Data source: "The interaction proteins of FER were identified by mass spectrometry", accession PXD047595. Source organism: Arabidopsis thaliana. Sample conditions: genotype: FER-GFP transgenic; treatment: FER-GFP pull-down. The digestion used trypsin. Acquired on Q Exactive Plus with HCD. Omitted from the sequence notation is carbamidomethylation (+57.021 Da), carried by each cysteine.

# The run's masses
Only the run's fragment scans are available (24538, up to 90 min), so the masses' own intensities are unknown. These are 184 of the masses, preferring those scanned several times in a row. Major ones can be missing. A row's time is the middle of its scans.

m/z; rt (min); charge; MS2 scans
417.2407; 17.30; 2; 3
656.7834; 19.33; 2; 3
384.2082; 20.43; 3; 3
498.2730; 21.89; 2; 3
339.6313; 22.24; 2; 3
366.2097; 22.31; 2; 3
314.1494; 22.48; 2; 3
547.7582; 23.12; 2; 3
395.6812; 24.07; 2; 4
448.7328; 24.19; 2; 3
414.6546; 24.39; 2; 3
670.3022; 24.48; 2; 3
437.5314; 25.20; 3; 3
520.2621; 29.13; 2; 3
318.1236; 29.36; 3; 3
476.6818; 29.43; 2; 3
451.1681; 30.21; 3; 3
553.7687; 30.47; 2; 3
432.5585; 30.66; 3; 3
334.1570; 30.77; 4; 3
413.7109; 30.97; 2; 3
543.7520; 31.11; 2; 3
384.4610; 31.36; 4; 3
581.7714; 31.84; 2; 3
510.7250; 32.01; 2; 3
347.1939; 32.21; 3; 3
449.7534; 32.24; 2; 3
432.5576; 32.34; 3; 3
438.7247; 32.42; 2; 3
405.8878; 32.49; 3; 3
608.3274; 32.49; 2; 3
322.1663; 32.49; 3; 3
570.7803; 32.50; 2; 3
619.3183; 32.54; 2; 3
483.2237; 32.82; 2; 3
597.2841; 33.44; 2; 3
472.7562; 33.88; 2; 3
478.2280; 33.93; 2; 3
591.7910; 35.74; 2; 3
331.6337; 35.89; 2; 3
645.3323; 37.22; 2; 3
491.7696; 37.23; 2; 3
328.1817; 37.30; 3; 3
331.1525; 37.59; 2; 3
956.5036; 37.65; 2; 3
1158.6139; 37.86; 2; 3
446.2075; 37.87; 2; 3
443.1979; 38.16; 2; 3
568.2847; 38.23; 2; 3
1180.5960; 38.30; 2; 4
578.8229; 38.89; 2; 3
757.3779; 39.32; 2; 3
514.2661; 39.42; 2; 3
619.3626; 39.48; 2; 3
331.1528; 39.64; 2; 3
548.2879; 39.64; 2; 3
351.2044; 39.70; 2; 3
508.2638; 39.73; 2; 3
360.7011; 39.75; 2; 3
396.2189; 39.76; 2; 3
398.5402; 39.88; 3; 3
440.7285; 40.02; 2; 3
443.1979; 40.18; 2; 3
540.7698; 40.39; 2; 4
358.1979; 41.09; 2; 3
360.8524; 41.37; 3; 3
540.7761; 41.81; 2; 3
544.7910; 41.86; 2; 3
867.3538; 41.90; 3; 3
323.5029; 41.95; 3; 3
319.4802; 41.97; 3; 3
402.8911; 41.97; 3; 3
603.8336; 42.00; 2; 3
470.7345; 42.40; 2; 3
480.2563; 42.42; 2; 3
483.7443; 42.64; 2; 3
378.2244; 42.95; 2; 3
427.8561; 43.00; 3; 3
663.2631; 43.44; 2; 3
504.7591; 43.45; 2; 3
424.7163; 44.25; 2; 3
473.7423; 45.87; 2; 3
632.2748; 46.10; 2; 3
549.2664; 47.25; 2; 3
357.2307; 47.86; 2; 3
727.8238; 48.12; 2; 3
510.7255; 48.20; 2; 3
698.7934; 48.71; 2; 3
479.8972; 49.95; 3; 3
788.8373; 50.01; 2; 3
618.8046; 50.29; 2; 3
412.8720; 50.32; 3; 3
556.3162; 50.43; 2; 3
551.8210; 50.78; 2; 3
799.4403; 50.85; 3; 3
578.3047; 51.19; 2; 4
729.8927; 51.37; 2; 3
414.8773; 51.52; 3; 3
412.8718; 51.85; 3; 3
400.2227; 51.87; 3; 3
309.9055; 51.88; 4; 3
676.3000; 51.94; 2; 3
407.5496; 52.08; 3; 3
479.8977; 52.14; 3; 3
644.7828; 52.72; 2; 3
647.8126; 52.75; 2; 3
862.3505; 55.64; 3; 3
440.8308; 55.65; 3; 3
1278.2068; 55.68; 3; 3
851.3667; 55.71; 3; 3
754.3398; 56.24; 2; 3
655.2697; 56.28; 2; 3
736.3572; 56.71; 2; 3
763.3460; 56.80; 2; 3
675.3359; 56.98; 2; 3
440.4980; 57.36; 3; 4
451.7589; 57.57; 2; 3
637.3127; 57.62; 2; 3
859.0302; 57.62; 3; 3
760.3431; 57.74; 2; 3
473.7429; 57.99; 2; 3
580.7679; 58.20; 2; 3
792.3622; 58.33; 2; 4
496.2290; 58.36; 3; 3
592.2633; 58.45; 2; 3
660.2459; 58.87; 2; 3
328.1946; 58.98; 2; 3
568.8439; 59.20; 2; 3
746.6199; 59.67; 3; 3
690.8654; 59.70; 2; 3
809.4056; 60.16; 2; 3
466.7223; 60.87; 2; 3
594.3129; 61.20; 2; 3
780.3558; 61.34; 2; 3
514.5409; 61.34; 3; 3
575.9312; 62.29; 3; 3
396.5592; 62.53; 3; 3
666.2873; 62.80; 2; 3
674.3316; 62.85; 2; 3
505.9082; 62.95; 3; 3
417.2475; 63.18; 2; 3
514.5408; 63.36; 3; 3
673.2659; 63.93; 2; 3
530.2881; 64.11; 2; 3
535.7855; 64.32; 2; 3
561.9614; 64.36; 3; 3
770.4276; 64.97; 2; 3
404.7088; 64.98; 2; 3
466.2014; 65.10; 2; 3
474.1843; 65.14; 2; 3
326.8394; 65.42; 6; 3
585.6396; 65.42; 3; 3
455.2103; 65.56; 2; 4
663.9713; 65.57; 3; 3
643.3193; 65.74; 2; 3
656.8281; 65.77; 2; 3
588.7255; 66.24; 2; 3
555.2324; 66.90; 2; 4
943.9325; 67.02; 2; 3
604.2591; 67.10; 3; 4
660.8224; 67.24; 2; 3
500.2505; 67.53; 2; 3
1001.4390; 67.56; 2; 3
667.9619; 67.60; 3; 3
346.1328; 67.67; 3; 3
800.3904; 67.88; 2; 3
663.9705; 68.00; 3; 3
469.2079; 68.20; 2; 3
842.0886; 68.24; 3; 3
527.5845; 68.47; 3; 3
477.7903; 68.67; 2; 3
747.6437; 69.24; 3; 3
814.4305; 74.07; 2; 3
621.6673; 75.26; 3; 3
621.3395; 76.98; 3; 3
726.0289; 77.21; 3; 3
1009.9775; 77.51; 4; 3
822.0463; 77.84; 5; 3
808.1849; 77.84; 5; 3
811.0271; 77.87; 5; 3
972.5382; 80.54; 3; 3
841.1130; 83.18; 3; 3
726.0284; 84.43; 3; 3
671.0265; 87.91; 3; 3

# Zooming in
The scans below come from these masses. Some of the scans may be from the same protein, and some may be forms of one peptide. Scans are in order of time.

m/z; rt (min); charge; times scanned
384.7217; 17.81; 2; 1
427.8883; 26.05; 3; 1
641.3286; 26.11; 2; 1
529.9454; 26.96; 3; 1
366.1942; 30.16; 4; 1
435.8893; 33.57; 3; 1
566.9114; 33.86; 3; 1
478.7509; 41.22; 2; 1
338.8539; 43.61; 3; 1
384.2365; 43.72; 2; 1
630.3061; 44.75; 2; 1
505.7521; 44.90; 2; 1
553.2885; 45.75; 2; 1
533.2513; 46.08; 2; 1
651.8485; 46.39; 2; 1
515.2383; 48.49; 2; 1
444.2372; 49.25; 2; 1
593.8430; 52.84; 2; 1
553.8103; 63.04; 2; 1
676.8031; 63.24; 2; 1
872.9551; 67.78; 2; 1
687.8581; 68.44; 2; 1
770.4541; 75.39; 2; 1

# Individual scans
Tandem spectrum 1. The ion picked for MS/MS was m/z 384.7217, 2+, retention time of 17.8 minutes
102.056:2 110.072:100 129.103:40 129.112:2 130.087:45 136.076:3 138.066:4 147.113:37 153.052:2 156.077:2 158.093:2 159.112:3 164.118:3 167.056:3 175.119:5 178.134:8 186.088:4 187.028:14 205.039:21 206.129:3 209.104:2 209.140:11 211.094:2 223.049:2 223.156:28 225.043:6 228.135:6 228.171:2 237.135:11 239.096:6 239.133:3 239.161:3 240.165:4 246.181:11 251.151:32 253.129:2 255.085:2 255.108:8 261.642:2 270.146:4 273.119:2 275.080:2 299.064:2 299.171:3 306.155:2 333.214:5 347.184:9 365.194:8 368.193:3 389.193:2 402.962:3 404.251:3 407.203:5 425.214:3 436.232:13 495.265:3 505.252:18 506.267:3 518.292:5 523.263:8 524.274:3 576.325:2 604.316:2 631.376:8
Putative peptide: HLNASVK (confident)
Protein: Beta-ketoacyl-[acyl-carrier-protein] synthase III, chloroplastic (At1g62640, P49243)
Annotated peaks: imm H = 110.072, y1-18 = 129.103, y1-17 = 130.087, y1 = 147.113, internal-NA-28 = 158.093, internal-NA = 186.088, a2 = 223.156, internal-LN = 228.135, y2-18 = 228.171, y2 = 246.181, b2 = 251.151, b5-18^2+ = 253.129, internal-NAS-18 = 255.108, internal-NAS = 273.119, internal-LNA = 299.171, y3 = 333.214, b3-18 = 347.184, b3 = 365.194, y4 = 404.251, b4 = 436.232, a5 = 495.265, b5-18 = 505.252, y5 = 518.292, b5 = 523.263, b6-18 = 604.316, y6 = 631.376

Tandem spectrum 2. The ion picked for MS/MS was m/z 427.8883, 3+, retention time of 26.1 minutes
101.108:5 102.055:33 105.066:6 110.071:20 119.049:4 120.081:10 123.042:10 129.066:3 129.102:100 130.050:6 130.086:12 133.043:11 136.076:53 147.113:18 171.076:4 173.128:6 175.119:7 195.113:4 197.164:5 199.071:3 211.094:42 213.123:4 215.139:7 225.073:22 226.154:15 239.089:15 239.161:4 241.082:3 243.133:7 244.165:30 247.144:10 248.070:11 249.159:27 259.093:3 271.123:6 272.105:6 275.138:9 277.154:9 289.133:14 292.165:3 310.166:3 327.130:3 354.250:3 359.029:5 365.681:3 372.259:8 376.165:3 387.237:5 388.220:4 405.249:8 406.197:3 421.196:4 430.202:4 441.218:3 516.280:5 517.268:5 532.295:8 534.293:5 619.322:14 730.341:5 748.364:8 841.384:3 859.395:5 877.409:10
Putative peptide: KYLEESCKPK (confident)
Protein: Cytochrome b-c1 complex subunit 6-1, mitochondrial (QCR6-1, Q0WWE3)
Annotated peaks: a1 = 101.108, imm E = 102.055, y1-18 = 129.102, y1-17 = 130.086, imm C(cam) = 133.043, imm Y = 136.076, y1 = 147.113, y2-18 = 226.154, y2 = 244.165, b2-17 = 275.138, b2 = 292.165, y5^2+ = 310.166, y3-18 = 354.250, y6-18^2+ = 365.681, y3 = 372.259, internal-SCK = 376.165, b3-18 = 387.237, b3-17 = 388.220, b3 = 405.249, internal-YLE = 406.197, y7-18^2+ = 430.202, b4-18 = 516.280, b4-17 = 517.268, y4 = 532.295, b4 = 534.293, y5 = 619.322, y6 = 748.364, y7-18 = 859.395, y7 = 877.409

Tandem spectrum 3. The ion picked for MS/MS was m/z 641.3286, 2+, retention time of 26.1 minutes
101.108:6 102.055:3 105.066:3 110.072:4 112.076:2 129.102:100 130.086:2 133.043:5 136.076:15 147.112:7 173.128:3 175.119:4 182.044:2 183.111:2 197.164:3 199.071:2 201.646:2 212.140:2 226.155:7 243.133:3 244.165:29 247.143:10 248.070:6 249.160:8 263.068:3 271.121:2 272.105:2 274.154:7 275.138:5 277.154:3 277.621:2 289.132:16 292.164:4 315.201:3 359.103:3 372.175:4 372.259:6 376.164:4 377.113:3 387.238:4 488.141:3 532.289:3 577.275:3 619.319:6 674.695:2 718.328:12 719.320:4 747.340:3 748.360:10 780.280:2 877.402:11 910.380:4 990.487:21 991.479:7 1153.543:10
Same neutral mass as scan 2, in a different charge state and at about the same time. Recurring here: that scan's b2, y1, y2, y3, y4, y5, y6 and y7.
Putative peptide: KYLEESCKPK (confident)
Protein: Cytochrome b-c1 complex subunit 6-1, mitochondrial (QCR6-1, Q0WWE3)
Annotated peaks: a1 = 101.108, imm E = 102.055, y1-18 = 129.102, y1-17 = 130.086, imm C(cam) = 133.043, imm Y = 136.076, y1 = 147.112, y2-18 = 226.155, y2 = 244.165, b2-18 = 274.154, b2-17 = 275.138, b2 = 292.164, internal-ESC-18 = 359.103, internal-LEE = 372.175, y3 = 372.259, internal-SCK = 376.164, internal-ESC = 377.113, b3-18 = 387.238, y4 = 532.289, y9^2+ = 577.275, y5 = 619.319, y6 = 748.360, y7 = 877.402, b7 = 910.380, y8 = 990.487, y9 = 1153.543

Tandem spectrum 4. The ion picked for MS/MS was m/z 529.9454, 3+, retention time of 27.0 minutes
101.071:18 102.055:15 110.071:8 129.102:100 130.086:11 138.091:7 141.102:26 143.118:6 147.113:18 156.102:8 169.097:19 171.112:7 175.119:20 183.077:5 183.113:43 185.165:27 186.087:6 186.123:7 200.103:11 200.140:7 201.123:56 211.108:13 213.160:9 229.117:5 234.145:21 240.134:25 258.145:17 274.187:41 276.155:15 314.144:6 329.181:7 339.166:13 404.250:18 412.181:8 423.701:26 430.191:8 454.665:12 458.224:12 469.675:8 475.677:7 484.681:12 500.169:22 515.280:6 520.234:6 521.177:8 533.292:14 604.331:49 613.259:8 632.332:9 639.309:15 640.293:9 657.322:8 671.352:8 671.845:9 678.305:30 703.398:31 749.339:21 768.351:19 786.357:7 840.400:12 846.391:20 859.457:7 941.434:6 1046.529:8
Putative peptide: EVQGKDEVVAEKEK (confident)
Protein: hypothetical protein (AT9943_LOCUS17204, A0A7G2F590)
Annotated peaks: imm Q = 101.071, a1 = 102.055, y1-18 = 129.102, y1-17 = 130.086, y1 = 147.113, a2 = 201.123, b2-18 = 211.108, b2 = 229.117, y2-18 = 258.145, y2 = 276.155, a3 = 329.181, b3-18 = 339.166, y3 = 404.250, internal-GKDE = 430.191, internal-AEKE = 458.224, y4-18 = 515.280, y4 = 533.292, y5 = 604.331, b6-18 = 639.309, b6-17 = 640.293, b6 = 657.322, y12-18^2+ = 671.352, y12-17^2+ = 671.845, y6 = 703.398, b7-18 = 768.351, b7 = 786.357, y9 = 1046.529
Another precursor seems to contribute: LVPASANGDSK [z=2] - b2 = 213.160, y2 = 234.145, y5 = 520.234, y7 = 678.305, y8 = 749.339, y9 = 846.391

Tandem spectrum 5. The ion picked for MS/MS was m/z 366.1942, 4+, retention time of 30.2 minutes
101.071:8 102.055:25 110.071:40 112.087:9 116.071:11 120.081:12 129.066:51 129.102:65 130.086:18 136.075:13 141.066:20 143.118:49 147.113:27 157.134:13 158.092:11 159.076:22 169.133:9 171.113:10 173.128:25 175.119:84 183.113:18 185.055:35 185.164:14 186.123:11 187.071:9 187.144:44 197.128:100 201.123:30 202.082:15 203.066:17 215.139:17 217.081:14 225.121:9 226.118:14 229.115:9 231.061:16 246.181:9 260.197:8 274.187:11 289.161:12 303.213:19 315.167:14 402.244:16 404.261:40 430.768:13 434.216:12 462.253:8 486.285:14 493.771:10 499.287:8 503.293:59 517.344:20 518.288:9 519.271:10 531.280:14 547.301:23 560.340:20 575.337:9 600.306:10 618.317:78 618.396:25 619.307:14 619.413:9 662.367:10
Putative peptide: EIDDENKTLTKR (confident)
Protein: AT4G23670 protein (At4g23670, Q9SUR0)
Annotated peaks: a1 = 102.055, imm R-17 = 112.087, y1-17 = 158.092, y1 = 175.119, a2 = 215.139, b2-18 = 225.121, y2 = 303.213, y3 = 404.261, y7^2+ = 430.768, y8-18^2+ = 486.285, y4 = 517.344, y5 = 618.396

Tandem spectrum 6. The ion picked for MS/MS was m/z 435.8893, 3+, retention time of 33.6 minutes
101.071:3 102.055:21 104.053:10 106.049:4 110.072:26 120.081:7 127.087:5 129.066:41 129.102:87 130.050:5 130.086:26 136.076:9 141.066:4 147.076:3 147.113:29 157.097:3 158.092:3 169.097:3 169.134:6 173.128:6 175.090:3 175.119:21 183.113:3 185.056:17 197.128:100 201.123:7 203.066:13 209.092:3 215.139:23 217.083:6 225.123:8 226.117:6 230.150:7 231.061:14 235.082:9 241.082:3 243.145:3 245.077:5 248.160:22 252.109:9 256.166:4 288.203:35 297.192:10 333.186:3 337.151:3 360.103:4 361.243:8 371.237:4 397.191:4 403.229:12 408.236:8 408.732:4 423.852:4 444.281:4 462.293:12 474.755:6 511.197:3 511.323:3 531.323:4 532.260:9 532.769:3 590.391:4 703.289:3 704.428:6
Against scan 5, the neutral mass is about 156.10 Da lighter. Moved by the same mass: scan 5's y2 to 147.113 (y1 here), y3 to 248.160 (y2 here), y4 to 361.243 (y3 here), y5 to 462.293 (y4 here).
Putative peptide: EIDDENKTLTK (confident)
Protein: AT4G23670 protein (At4g23670, Q9SUR0)
Annotated peaks: a1 = 102.055, y1-18 = 129.102, y1-17 = 130.086, y1 = 147.113, a2 = 215.139, b2-18 = 225.123, y2-18 = 230.150, y2 = 248.160, internal-DDE = 360.103, y3 = 361.243, y7-18^2+ = 408.236, y7-17^2+ = 408.732, y4-18 = 444.281, y4 = 462.293, y8^2+ = 474.755, y9^2+ = 532.260, y5 = 590.391, y6 = 704.428

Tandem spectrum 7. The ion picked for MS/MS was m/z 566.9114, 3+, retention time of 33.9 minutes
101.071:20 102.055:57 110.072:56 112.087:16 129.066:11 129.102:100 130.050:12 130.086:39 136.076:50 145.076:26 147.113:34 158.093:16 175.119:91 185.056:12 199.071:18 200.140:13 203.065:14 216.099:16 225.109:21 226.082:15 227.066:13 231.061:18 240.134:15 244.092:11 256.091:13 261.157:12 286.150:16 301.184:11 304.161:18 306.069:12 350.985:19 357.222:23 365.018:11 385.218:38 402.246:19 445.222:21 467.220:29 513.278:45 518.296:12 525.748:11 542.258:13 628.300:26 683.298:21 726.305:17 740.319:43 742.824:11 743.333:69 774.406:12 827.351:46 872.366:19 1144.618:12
Putative peptide: REVQDDESGDTYER (confident)
Protein: Outer membrane OMP85 family protein (C24_LOCUS21258, A0A5S9Y1Z2)
Annotated peaks: imm Q = 101.071, imm E = 102.055, imm R-17 = 112.087, imm Y = 136.076, y1-17 = 158.093, y1 = 175.119, internal-DD-28 = 203.065, internal-QD-28 = 216.099, y3-18^2+ = 225.109, internal-DD = 231.061, internal-QD = 244.092, b2 = 286.150, y2 = 304.161, a3 = 357.222, b3 = 385.218, y3 = 467.220, b4 = 513.278, b5 = 628.300, y5 = 683.298, b6-17 = 726.305, y6 = 740.319, b6 = 743.333, y7 = 827.351, b7 = 872.366

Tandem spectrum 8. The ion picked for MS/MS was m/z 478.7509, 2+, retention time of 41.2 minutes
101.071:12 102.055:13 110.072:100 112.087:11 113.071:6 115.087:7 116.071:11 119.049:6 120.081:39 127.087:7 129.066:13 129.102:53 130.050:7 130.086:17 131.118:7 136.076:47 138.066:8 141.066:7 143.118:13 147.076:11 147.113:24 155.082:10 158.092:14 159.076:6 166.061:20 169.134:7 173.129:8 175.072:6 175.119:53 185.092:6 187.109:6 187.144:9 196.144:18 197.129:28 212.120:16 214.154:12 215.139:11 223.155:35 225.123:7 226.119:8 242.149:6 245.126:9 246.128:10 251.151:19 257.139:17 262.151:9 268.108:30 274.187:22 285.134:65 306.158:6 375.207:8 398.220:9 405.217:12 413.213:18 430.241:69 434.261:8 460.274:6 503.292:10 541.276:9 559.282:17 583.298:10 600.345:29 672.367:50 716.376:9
Putative peptide: FHIEPGTR (confident)
Protein: Succinate dehydrogenase subunit 7B, mitochondrial (SDH7B, Q3E870)
Annotated peaks: imm E = 102.055, imm H = 110.072, imm R-17 = 112.087, imm F = 120.081, internal-PG-28 = 127.087, internal-GT-18 = 141.066, internal-PG = 155.082, y1-17 = 158.092, internal-GT = 159.076, y1 = 175.119, internal-HI-28 = 223.155, internal-HI = 251.151, a2 = 257.139, b2 = 285.134, b3 = 398.220, y7^2+ = 405.217, y4-17 = 413.213, y4 = 430.241, y5-18 = 541.276, y5 = 559.282, y6 = 672.367

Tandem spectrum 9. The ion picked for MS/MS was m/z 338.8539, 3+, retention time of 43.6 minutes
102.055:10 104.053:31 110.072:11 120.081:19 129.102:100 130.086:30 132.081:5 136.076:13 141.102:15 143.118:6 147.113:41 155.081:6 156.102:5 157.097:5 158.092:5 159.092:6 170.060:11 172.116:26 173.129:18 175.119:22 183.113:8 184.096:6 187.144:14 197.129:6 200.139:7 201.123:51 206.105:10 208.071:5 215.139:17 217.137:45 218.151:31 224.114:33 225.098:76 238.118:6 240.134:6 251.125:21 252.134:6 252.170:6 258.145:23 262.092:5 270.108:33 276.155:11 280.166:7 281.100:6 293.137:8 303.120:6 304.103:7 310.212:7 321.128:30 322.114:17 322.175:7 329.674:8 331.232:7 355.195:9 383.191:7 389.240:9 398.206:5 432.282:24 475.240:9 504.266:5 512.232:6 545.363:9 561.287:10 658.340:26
Putative peptide: DLKPGDLEK (confident)
Protein: Nucleolar protein 56 (AT9943_LOCUS4049, A0A7G2E185)
Annotated peaks: imm E = 102.055, y1-18 = 129.102, y1-17 = 130.086, y1 = 147.113, a2 = 201.123, y2-18 = 258.145, internal-PGD = 270.108, y2 = 276.155, y6^2+ = 329.674, internal-PGDL = 383.191, y3 = 389.240, internal-KPGD = 398.206, y4 = 504.266, internal-PGDLE = 512.232, y5 = 561.287, y6 = 658.340

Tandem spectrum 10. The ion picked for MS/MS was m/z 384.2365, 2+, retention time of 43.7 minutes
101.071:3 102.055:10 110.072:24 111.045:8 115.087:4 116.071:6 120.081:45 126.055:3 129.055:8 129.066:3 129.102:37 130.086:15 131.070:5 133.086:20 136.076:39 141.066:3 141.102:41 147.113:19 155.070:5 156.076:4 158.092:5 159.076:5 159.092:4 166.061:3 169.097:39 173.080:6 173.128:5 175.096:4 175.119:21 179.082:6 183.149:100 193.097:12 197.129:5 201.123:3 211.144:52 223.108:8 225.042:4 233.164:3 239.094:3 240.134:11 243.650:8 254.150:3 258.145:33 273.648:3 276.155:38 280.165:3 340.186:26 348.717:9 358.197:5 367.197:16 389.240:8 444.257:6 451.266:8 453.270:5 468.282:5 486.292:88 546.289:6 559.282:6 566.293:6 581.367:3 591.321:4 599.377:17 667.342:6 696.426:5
Putative peptide: APLPIEK (confident)
Protein: ATP synthase subunit alpha, mitochondrial (ATPA, P92549)
Annotated peaks: imm E = 102.055, y1-18 = 129.102, y1-17 = 130.086, a2 = 141.102, y1 = 147.113, b2 = 169.097, y4^2+ = 243.650, y2-18 = 258.145, y2 = 276.155, internal-PIE = 340.186, y6^2+ = 348.717, y3 = 389.240, internal-LPIE = 453.270, y4-18 = 468.282, y4 = 486.292, y5-18 = 581.367, y5 = 599.377, y6 = 696.426

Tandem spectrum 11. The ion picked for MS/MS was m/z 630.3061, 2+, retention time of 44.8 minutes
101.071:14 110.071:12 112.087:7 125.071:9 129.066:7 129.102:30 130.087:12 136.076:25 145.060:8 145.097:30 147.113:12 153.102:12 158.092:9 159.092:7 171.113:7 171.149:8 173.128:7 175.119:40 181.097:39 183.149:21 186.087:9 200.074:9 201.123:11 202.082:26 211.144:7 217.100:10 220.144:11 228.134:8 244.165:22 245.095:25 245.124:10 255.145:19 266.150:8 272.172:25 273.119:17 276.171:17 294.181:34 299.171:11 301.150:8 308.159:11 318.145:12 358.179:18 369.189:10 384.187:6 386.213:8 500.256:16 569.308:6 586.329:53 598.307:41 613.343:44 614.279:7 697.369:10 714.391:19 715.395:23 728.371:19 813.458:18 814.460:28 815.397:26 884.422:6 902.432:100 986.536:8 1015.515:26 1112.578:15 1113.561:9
Putative peptide: M[+15.9949]PISSDLNNPR (confident)
Protein: Trifunctional UDP-glucose 4,6-dehydratase/UDP-4-keto-6-deoxy-D-glucose 3,5-epimerase/UDP-4-keto-L-rhamnose-reductase RHM1 (RHM1, Q9SYM5) (or a close relative)
Annotated peaks: imm R-17 = 112.087, y1-17 = 158.092, y1 = 175.119, b2-64 = 181.097, a2 = 217.100, b2 = 245.095, y2-17 = 255.145, y2 = 272.172, b3-64 = 294.181, b3 = 358.179, y3-17 = 369.189, y3 = 386.213, y4 = 500.256, precursor-64^2+ = 598.307, y5 = 613.343, y6 = 728.371, y7 = 815.397, y8-18 = 884.422, y8 = 902.432, y9 = 1015.515, y10 = 1112.578

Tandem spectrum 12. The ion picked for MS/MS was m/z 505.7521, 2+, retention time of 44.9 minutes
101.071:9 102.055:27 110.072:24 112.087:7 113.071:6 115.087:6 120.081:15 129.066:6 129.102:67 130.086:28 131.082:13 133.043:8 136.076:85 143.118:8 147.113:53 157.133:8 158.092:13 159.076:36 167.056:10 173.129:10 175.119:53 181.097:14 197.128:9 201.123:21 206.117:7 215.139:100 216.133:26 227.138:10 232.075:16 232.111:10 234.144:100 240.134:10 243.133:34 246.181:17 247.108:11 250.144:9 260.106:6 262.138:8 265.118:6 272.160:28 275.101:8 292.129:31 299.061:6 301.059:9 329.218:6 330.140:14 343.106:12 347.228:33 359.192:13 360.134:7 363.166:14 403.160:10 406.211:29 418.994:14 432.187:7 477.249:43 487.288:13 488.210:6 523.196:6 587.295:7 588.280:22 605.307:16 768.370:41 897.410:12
Putative peptide: LEYQACVK (confident)
Protein: Cytochrome b-c1 complex subunit 6-1, mitochondrial (QCR6-1, Q0WWE3) (or a close relative)
Annotated peaks: imm Q = 101.071, imm E = 102.055, y1-18 = 129.102, y1-17 = 130.086, imm C(cam) = 133.043, imm Y = 136.076, y1 = 147.113, a2 = 215.139, b2 = 243.133, y2 = 246.181, internal-QAC = 360.134, internal-YQA = 363.166, y3 = 406.211, y4 = 477.249, internal-YQAC = 523.196, y5-17 = 588.280, y5 = 605.307, y6 = 768.370, y7 = 897.410

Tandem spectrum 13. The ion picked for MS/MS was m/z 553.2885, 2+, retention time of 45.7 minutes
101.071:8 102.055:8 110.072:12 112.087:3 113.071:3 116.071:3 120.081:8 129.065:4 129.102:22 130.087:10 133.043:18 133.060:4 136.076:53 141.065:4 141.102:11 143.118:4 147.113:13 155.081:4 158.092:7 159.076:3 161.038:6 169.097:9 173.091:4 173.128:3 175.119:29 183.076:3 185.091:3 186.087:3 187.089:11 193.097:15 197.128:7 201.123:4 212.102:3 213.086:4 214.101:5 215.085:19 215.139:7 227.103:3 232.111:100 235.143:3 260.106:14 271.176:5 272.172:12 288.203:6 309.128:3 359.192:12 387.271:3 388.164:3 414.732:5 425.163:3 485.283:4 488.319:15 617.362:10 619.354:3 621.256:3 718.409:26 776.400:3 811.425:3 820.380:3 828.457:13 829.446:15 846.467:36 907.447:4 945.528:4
Putative peptide: CVQTETVLR (confident)
Protein: Elongation factor 2 (LOS1, Q9ASR1)
Annotated peaks: imm Q = 101.071, imm E = 102.055, imm R-17 = 112.087, a1 = 133.043, y1-17 = 158.092, internal-TV-28 = 173.128, y1 = 175.119, internal-TV = 201.123, a2 = 232.111, b2 = 260.106, y2-17 = 271.176, y2 = 288.203, y3 = 387.271, b3 = 388.164, y7-18^2+ = 414.732, y4 = 488.319, y5 = 617.362, y6 = 718.409, y7-18 = 828.457, y7-17 = 829.446, y7 = 846.467, y8 = 945.528

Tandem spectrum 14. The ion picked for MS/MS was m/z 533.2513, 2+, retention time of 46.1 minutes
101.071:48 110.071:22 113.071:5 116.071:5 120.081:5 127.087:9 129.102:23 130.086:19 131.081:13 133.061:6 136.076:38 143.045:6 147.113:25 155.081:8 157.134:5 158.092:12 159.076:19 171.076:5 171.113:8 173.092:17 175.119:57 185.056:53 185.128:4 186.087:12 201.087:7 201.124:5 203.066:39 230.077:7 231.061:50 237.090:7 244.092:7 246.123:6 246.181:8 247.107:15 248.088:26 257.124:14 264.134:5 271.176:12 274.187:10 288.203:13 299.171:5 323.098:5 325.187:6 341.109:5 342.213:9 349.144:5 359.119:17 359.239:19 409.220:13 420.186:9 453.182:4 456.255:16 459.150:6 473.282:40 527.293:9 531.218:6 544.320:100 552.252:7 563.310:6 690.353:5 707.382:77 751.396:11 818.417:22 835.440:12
Putative peptide: DDQYANAIR (confident)
Protein: Elongation factor 2 (LOS1, Q9ASR1)
Annotated peaks: imm Q = 101.071, imm Y = 136.076, internal-AI-28 = 157.134, y1-17 = 158.092, y1 = 175.119, internal-AI = 185.128, internal-AN = 186.087, a2 = 203.066, b2 = 231.061, internal-DQ = 244.092, internal-ANA = 257.124, y2-17 = 271.176, y2 = 288.203, internal-NAI = 299.171, b3-18 = 341.109, y3-17 = 342.213, b3 = 359.119, y3 = 359.239, internal-YANA = 420.186, y4-17 = 456.255, y4 = 473.282, y5-17 = 527.293, y5 = 544.320, y6-17 = 690.353, y6 = 707.382, y7-17 = 818.417, y7 = 835.440

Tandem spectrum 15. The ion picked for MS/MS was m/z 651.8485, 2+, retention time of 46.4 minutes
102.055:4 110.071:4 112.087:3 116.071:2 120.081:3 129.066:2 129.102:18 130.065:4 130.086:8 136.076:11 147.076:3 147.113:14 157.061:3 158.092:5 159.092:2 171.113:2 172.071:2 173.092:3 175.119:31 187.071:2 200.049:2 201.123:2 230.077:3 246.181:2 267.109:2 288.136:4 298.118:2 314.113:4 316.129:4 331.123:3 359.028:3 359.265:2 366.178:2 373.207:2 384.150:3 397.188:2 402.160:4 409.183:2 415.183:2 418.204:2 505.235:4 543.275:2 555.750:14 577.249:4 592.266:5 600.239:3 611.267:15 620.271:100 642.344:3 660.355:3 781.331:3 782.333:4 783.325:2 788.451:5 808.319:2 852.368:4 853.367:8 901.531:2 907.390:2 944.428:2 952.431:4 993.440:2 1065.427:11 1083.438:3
Putative peptide: GGDTAIKEGDLVK (fairly confident)
Protein: ATP synthase subunit alpha, mitochondrial (ATPA, P92549)
Annotated peaks: imm E = 102.055, y1-18 = 129.102, y1-17 = 130.086, y1 = 147.113, b3 = 230.077, y2 = 246.181, b4 = 331.123, y3 = 359.265, b5-18 = 384.150, b5 = 402.160, y6-18 = 642.344, y6 = 660.355, y7 = 788.451, y8 = 901.531, b10 = 944.428

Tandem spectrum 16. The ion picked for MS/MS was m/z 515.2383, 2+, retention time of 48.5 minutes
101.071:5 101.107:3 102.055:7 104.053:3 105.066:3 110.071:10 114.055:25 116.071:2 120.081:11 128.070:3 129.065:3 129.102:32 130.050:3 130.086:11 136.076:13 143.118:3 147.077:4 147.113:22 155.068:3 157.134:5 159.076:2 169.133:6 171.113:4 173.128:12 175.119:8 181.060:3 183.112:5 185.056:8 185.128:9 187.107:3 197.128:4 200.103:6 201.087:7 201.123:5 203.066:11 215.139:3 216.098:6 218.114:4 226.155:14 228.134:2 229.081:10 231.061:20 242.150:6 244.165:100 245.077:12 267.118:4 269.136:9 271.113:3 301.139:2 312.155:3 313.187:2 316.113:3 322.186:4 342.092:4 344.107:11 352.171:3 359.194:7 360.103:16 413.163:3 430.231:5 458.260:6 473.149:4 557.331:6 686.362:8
Putative peptide: [+42.0106]-ADDEVVDPK (confident)
Protein: Cytochrome b-c1 complex subunit 6-1, mitochondrial (QCR6-1, Q0WWE3)
Annotated peaks: imm K = 101.107, imm E = 102.055, b1 = 114.055, y1-18 = 129.102, y1-17 = 130.086, y1 = 147.113, a2 = 201.087, internal-DD-28 = 203.066, y2-18 = 226.155, b2 = 229.081, internal-DD = 231.061, y2 = 244.165, internal-DE = 245.077, internal-VDP = 312.155, a3 = 316.113, internal-DDE-18 = 342.092, b3 = 344.107, y3 = 359.194, internal-DDE = 360.103, y4 = 458.260, b4 = 473.149, y5 = 557.331, y6 = 686.362

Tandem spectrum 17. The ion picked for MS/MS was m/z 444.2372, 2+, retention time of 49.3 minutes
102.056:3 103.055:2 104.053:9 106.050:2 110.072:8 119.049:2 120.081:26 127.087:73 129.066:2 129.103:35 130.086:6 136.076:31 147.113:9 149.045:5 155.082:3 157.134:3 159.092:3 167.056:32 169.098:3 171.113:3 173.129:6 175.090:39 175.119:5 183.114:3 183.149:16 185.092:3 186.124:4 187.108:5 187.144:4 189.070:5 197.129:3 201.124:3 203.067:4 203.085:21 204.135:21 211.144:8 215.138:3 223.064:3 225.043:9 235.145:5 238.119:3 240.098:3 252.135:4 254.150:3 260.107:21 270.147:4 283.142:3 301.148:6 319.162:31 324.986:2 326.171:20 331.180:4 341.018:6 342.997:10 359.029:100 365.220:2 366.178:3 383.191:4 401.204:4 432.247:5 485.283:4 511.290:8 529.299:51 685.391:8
Putative peptide: AMGVPIDGK (confident)
Protein: ATP synthase subunit alpha, mitochondrial (ATPA, P92549)
Annotated peaks: imm M = 104.053, y1-18 = 129.103, y1-17 = 130.086, y1 = 147.113, a2 = 175.090, y2-18 = 186.124, y2-17 = 187.108, b2 = 203.085, y2 = 204.135, internal-GVP = 254.150, b3 = 260.107, y3-18 = 301.148, y3 = 319.162, internal-PID = 326.171, internal-PIDG = 383.191, y4 = 432.247, y5-18 = 511.290, y5 = 529.299, y7 = 685.391

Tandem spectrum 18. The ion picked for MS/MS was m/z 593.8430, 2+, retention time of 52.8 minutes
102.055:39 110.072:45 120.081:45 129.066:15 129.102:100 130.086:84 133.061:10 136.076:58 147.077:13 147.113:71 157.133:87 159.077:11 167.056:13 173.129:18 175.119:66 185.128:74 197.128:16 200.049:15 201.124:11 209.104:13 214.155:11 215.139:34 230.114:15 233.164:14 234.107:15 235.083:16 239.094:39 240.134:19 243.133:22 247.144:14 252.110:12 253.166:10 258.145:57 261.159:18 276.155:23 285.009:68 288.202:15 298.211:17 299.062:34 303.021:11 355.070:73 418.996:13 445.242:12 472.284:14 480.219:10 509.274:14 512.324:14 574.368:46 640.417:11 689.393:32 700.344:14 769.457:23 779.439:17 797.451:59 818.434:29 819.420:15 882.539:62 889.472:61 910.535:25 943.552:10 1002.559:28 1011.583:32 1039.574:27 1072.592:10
Putative peptide: ALLAEDSALKR (confident)
Protein: Succinate dehydrogenase subunit 7B, mitochondrial (SDH7B, Q3E870)
Annotated peaks: imm E = 102.055, a2 = 157.133, y1 = 175.119, b2 = 185.128, b3 = 298.211, y8^2+ = 445.242, y5 = 574.368, y6 = 689.393, b7 = 700.344, y7 = 818.434, y8 = 889.472, y9 = 1002.559

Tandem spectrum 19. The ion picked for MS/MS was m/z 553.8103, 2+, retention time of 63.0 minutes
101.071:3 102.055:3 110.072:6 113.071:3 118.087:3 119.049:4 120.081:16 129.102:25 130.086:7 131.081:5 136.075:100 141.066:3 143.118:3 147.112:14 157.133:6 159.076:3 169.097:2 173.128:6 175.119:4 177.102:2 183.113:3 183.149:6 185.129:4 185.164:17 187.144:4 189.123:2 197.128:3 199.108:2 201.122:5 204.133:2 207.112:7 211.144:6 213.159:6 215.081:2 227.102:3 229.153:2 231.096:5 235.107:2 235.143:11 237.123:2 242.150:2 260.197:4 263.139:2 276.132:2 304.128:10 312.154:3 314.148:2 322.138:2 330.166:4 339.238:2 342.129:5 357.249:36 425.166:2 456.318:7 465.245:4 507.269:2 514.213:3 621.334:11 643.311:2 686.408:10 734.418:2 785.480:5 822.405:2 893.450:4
Putative peptide: GTYVTEVPLK (confident)
Protein: AT4G23670 protein (At4g23670, Q9SUR0) (or a close relative)
Annotated peaks: imm E = 102.055, y1-18 = 129.102, y1-17 = 130.086, a2 = 131.081, imm Y = 136.075, b2-18 = 141.066, y1 = 147.112, b2 = 159.076, internal-VT-28 = 173.128, internal-VT-18 = 183.113, internal-PL-28 = 183.149, internal-VP = 197.128, internal-VT = 201.122, internal-PL = 211.144, internal-TE = 231.096, internal-YV-28 = 235.143, y2 = 260.197, internal-YV = 263.139, b3-18 = 304.128, internal-VTE-18 = 312.154, b3 = 322.138, internal-VTE = 330.166, y3-18 = 339.238, y3 = 357.249, y4 = 456.318, y6 = 686.408, y7 = 785.480

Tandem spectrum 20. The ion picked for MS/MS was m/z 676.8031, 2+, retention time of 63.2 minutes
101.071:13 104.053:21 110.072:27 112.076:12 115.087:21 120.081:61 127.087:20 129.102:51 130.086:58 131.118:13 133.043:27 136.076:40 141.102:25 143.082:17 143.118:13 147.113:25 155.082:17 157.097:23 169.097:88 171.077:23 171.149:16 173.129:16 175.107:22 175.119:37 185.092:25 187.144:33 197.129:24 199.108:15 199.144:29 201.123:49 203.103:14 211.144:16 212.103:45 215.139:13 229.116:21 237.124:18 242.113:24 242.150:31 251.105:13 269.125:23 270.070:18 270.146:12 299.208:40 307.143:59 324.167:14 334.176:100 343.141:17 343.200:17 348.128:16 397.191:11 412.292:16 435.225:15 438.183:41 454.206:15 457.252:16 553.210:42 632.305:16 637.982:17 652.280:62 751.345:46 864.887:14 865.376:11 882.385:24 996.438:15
Putative peptide: TTGPNMVVDMCK (confident)
Protein: Elongation factor 2 (LOS1, Q9ASR1)
Annotated peaks: imm M = 104.053, y1-18 = 129.102, y1-17 = 130.086, imm C(cam) = 133.043, y1 = 147.113, a2 = 175.107, b2-18 = 185.092, b2 = 203.103, b3-18 = 242.113, internal-GPN = 269.125, y2 = 307.143, internal-PNM = 343.141, y3 = 438.183, y4 = 553.210, y5 = 652.280, y6 = 751.345, y7 = 882.385, y8 = 996.438

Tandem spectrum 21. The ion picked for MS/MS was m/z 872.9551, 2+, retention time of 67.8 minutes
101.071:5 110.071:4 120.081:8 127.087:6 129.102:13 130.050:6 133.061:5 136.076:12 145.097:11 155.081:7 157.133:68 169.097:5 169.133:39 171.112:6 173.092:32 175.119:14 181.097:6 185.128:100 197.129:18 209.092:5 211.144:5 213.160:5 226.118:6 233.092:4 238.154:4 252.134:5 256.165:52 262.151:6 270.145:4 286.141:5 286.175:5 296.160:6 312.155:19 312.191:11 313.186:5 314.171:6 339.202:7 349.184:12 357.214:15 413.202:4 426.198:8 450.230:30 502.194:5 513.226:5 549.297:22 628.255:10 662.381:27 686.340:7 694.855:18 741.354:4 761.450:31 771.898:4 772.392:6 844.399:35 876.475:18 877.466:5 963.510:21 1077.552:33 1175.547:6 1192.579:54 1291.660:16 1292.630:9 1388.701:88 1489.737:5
Putative peptide: AIATPVDNSDVIVTSSR (confident)
Protein: Small ribosomal subunit protein RACK1y (RACK1B, Q9C4Z6)
Annotated peaks: internal-AT-28 = 145.097, internal-AT-18 = 155.081, a2 = 157.133, internal-PV-28 = 169.133, internal-AT = 173.092, y1 = 175.119, b2 = 185.128, internal-PV = 197.129, internal-VI = 213.160, b3-18 = 238.154, internal-ATP-18 = 252.134, b3 = 256.165, y2 = 262.151, internal-ATP = 270.145, internal-IAT = 286.175, internal-PVD = 312.155, b4-18 = 339.202, y3 = 349.184, b4 = 357.214, internal-TPVD = 413.202, internal-PVDN = 426.198, y4 = 450.230, y5 = 549.297, internal-PVDNSD = 628.255, y6 = 662.381, y13-17^2+ = 686.340, y13^2+ = 694.855, y7 = 761.450, y15-18^2+ = 771.898, y8 = 876.475, y9 = 963.510, y10 = 1077.552, y11-17 = 1175.547, y11 = 1192.579, y13 = 1388.701, y14 = 1489.737

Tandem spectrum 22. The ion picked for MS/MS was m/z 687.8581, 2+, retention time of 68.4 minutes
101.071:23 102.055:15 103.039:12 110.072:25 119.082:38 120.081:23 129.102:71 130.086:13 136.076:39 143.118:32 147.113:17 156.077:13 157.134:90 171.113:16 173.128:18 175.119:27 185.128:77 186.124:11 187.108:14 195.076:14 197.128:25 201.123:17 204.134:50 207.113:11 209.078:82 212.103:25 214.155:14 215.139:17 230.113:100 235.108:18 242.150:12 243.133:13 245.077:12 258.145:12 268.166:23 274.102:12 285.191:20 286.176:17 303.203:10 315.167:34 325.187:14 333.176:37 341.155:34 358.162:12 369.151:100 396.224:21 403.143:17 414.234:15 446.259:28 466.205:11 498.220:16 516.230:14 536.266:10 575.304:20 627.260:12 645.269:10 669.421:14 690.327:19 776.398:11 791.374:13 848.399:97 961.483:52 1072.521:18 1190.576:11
Putative peptide: ALTQIGTDELEGK (confident)
Protein: Membrane-associated protein VIPP1, chloroplastic (VIPP1, O80796)
Annotated peaks: imm Q = 101.071, imm E = 102.055, y1-18 = 129.102, y1-17 = 130.086, y1 = 147.113, a2 = 157.134, b2 = 185.128, y2-18 = 186.124, y2-17 = 187.108, y2 = 204.134, b3-18 = 268.166, internal-GTD = 274.102, b3 = 286.176, y3-18 = 315.167, y3 = 333.176, internal-DEL = 358.162, b4-18 = 396.224, internal-GTDE = 403.143, b4 = 414.234, y4 = 446.259, y10-18^2+ = 536.266, y5 = 575.304, y6 = 690.327, y7 = 791.374, y8 = 848.399, y9 = 961.483, y10-17 = 1072.521

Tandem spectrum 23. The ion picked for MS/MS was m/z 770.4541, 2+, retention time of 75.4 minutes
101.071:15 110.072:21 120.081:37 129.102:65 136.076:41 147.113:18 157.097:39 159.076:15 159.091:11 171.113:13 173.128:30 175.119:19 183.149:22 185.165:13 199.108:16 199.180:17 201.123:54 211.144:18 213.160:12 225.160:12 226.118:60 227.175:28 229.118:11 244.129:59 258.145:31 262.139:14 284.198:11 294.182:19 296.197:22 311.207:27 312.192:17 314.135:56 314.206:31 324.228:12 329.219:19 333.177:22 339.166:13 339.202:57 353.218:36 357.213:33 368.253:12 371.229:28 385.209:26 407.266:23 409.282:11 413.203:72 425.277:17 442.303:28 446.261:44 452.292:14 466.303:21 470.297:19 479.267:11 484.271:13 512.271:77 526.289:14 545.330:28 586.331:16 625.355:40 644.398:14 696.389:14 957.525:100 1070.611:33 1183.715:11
Putative peptide: GVSLLLPTDVVIADK (confident)
Protein: Phosphoglycerate kinase 2, chloroplastic (At1g56190, P50318) (or a close relative)
Annotated peaks: a2 = 129.102, y1 = 147.113, b2 = 157.097, b3-18 = 226.118, b3 = 244.129, y2 = 262.139, internal-VIA = 284.198, internal-LPT-18 = 294.182, internal-SLL-18 = 296.197, internal-LPT = 312.192, internal-PTD = 314.135, internal-SLL = 314.206, internal-LLP = 324.228, a4 = 329.219, y3 = 333.177, b4-18 = 339.202, b4 = 357.213, internal-PTDV = 413.203, internal-LLPT = 425.277, a5 = 442.303, y4 = 446.261, b5-18 = 452.292, b5 = 470.297, y9^2+ = 479.267, internal-PTDVV = 512.271, y5 = 545.330, internal-PTDVVI = 625.355, y6 = 644.398, y9 = 957.525, y10 = 1070.611

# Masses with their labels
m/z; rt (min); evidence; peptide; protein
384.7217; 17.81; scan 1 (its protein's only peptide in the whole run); HLNASVK; At1g62640 (rests on one peptide)
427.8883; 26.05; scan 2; KYLEESCKPK; QCR6-1
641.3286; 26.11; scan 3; KYLEESCKPK; QCR6-1
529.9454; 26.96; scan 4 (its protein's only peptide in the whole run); EVQGKDEVVAEKEK; hypothetical protein (A0A7G2F590) (rests on one peptide)
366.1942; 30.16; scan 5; EIDDENKTLTKR; AT4G23670 protein (Q9SUR0)
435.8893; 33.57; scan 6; EIDDENKTLTK; AT4G23670 protein (Q9SUR0)
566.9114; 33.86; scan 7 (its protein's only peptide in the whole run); REVQDDESGDTYER; Outer membrane OMP85 family protein (A0A5S9Y1Z2) (rests on one peptide)
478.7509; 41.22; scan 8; FHIEPGTR; SDH7B
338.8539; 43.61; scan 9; DLKPGDLEK; Nucleolar protein 56 (A0A7G2E185)
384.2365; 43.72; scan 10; APLPIEK; ATPA
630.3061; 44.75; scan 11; M[+15.9949]PISSDLNNPR; RHM1 (or a close relative)
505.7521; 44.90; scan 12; LEYQACVK; QCR6-1 (or a close relative)
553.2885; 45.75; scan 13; CVQTETVLR; LOS1
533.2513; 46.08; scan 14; DDQYANAIR; LOS1
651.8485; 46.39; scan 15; GGDTAIKEGDLVK; ATPA
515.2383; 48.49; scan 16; [+42.0106]-ADDEVVDPK; QCR6-1
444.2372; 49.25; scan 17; AMGVPIDGK; ATPA
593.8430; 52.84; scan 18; ALLAEDSALKR; SDH7B
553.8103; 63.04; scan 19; GTYVTEVPLK; AT4G23670 protein (Q9SUR0) (or a close relative)
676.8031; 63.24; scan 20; TTGPNMVVDMCK; LOS1
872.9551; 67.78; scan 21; AIATPVDNSDVIVTSSR; RACK1B
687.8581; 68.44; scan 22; ALTQIGTDELEGK; VIPP1
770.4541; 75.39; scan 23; GVSLLLPTDVVIADK; At1g56190 (or a close relative)

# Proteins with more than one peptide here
- Scans 2, 3, 12 and 16: 3 peptides of Cytochrome b-c1 complex subunit 6-1, mitochondrial (QCR6-1, Q0WWE3). These scans cover residues 2-20 and 26-33 of its 69 residues. 1 of the peptides could also come from a close relative.
- Scans 5, 6 and 19: 3 peptides of AT4G23670 protein (At4g23670, Q9SUR0). These scans cover residues 5-14 and 74-85 of its 151 residues. 1 of the peptides could also come from a close relative.
- Scans 8 and 18: 2 peptides of Succinate dehydrogenase subunit 7B, mitochondrial (SDH7B, Q3E870). These scans cover residues 33-40 and 43-53 of its 100 residues.
- Scans 10, 15 and 17: 3 peptides of ATP synthase subunit alpha, mitochondrial (ATPA, P92549). These scans cover residues 79-91, 112-120 and 437-443 of its 507 residues.
- Scans 13, 14 and 20: 3 peptides of Elongation factor 2 (LOS1, Q9ASR1). These scans cover residues 136-144, 360-368 and 641-652 of its 843 residues.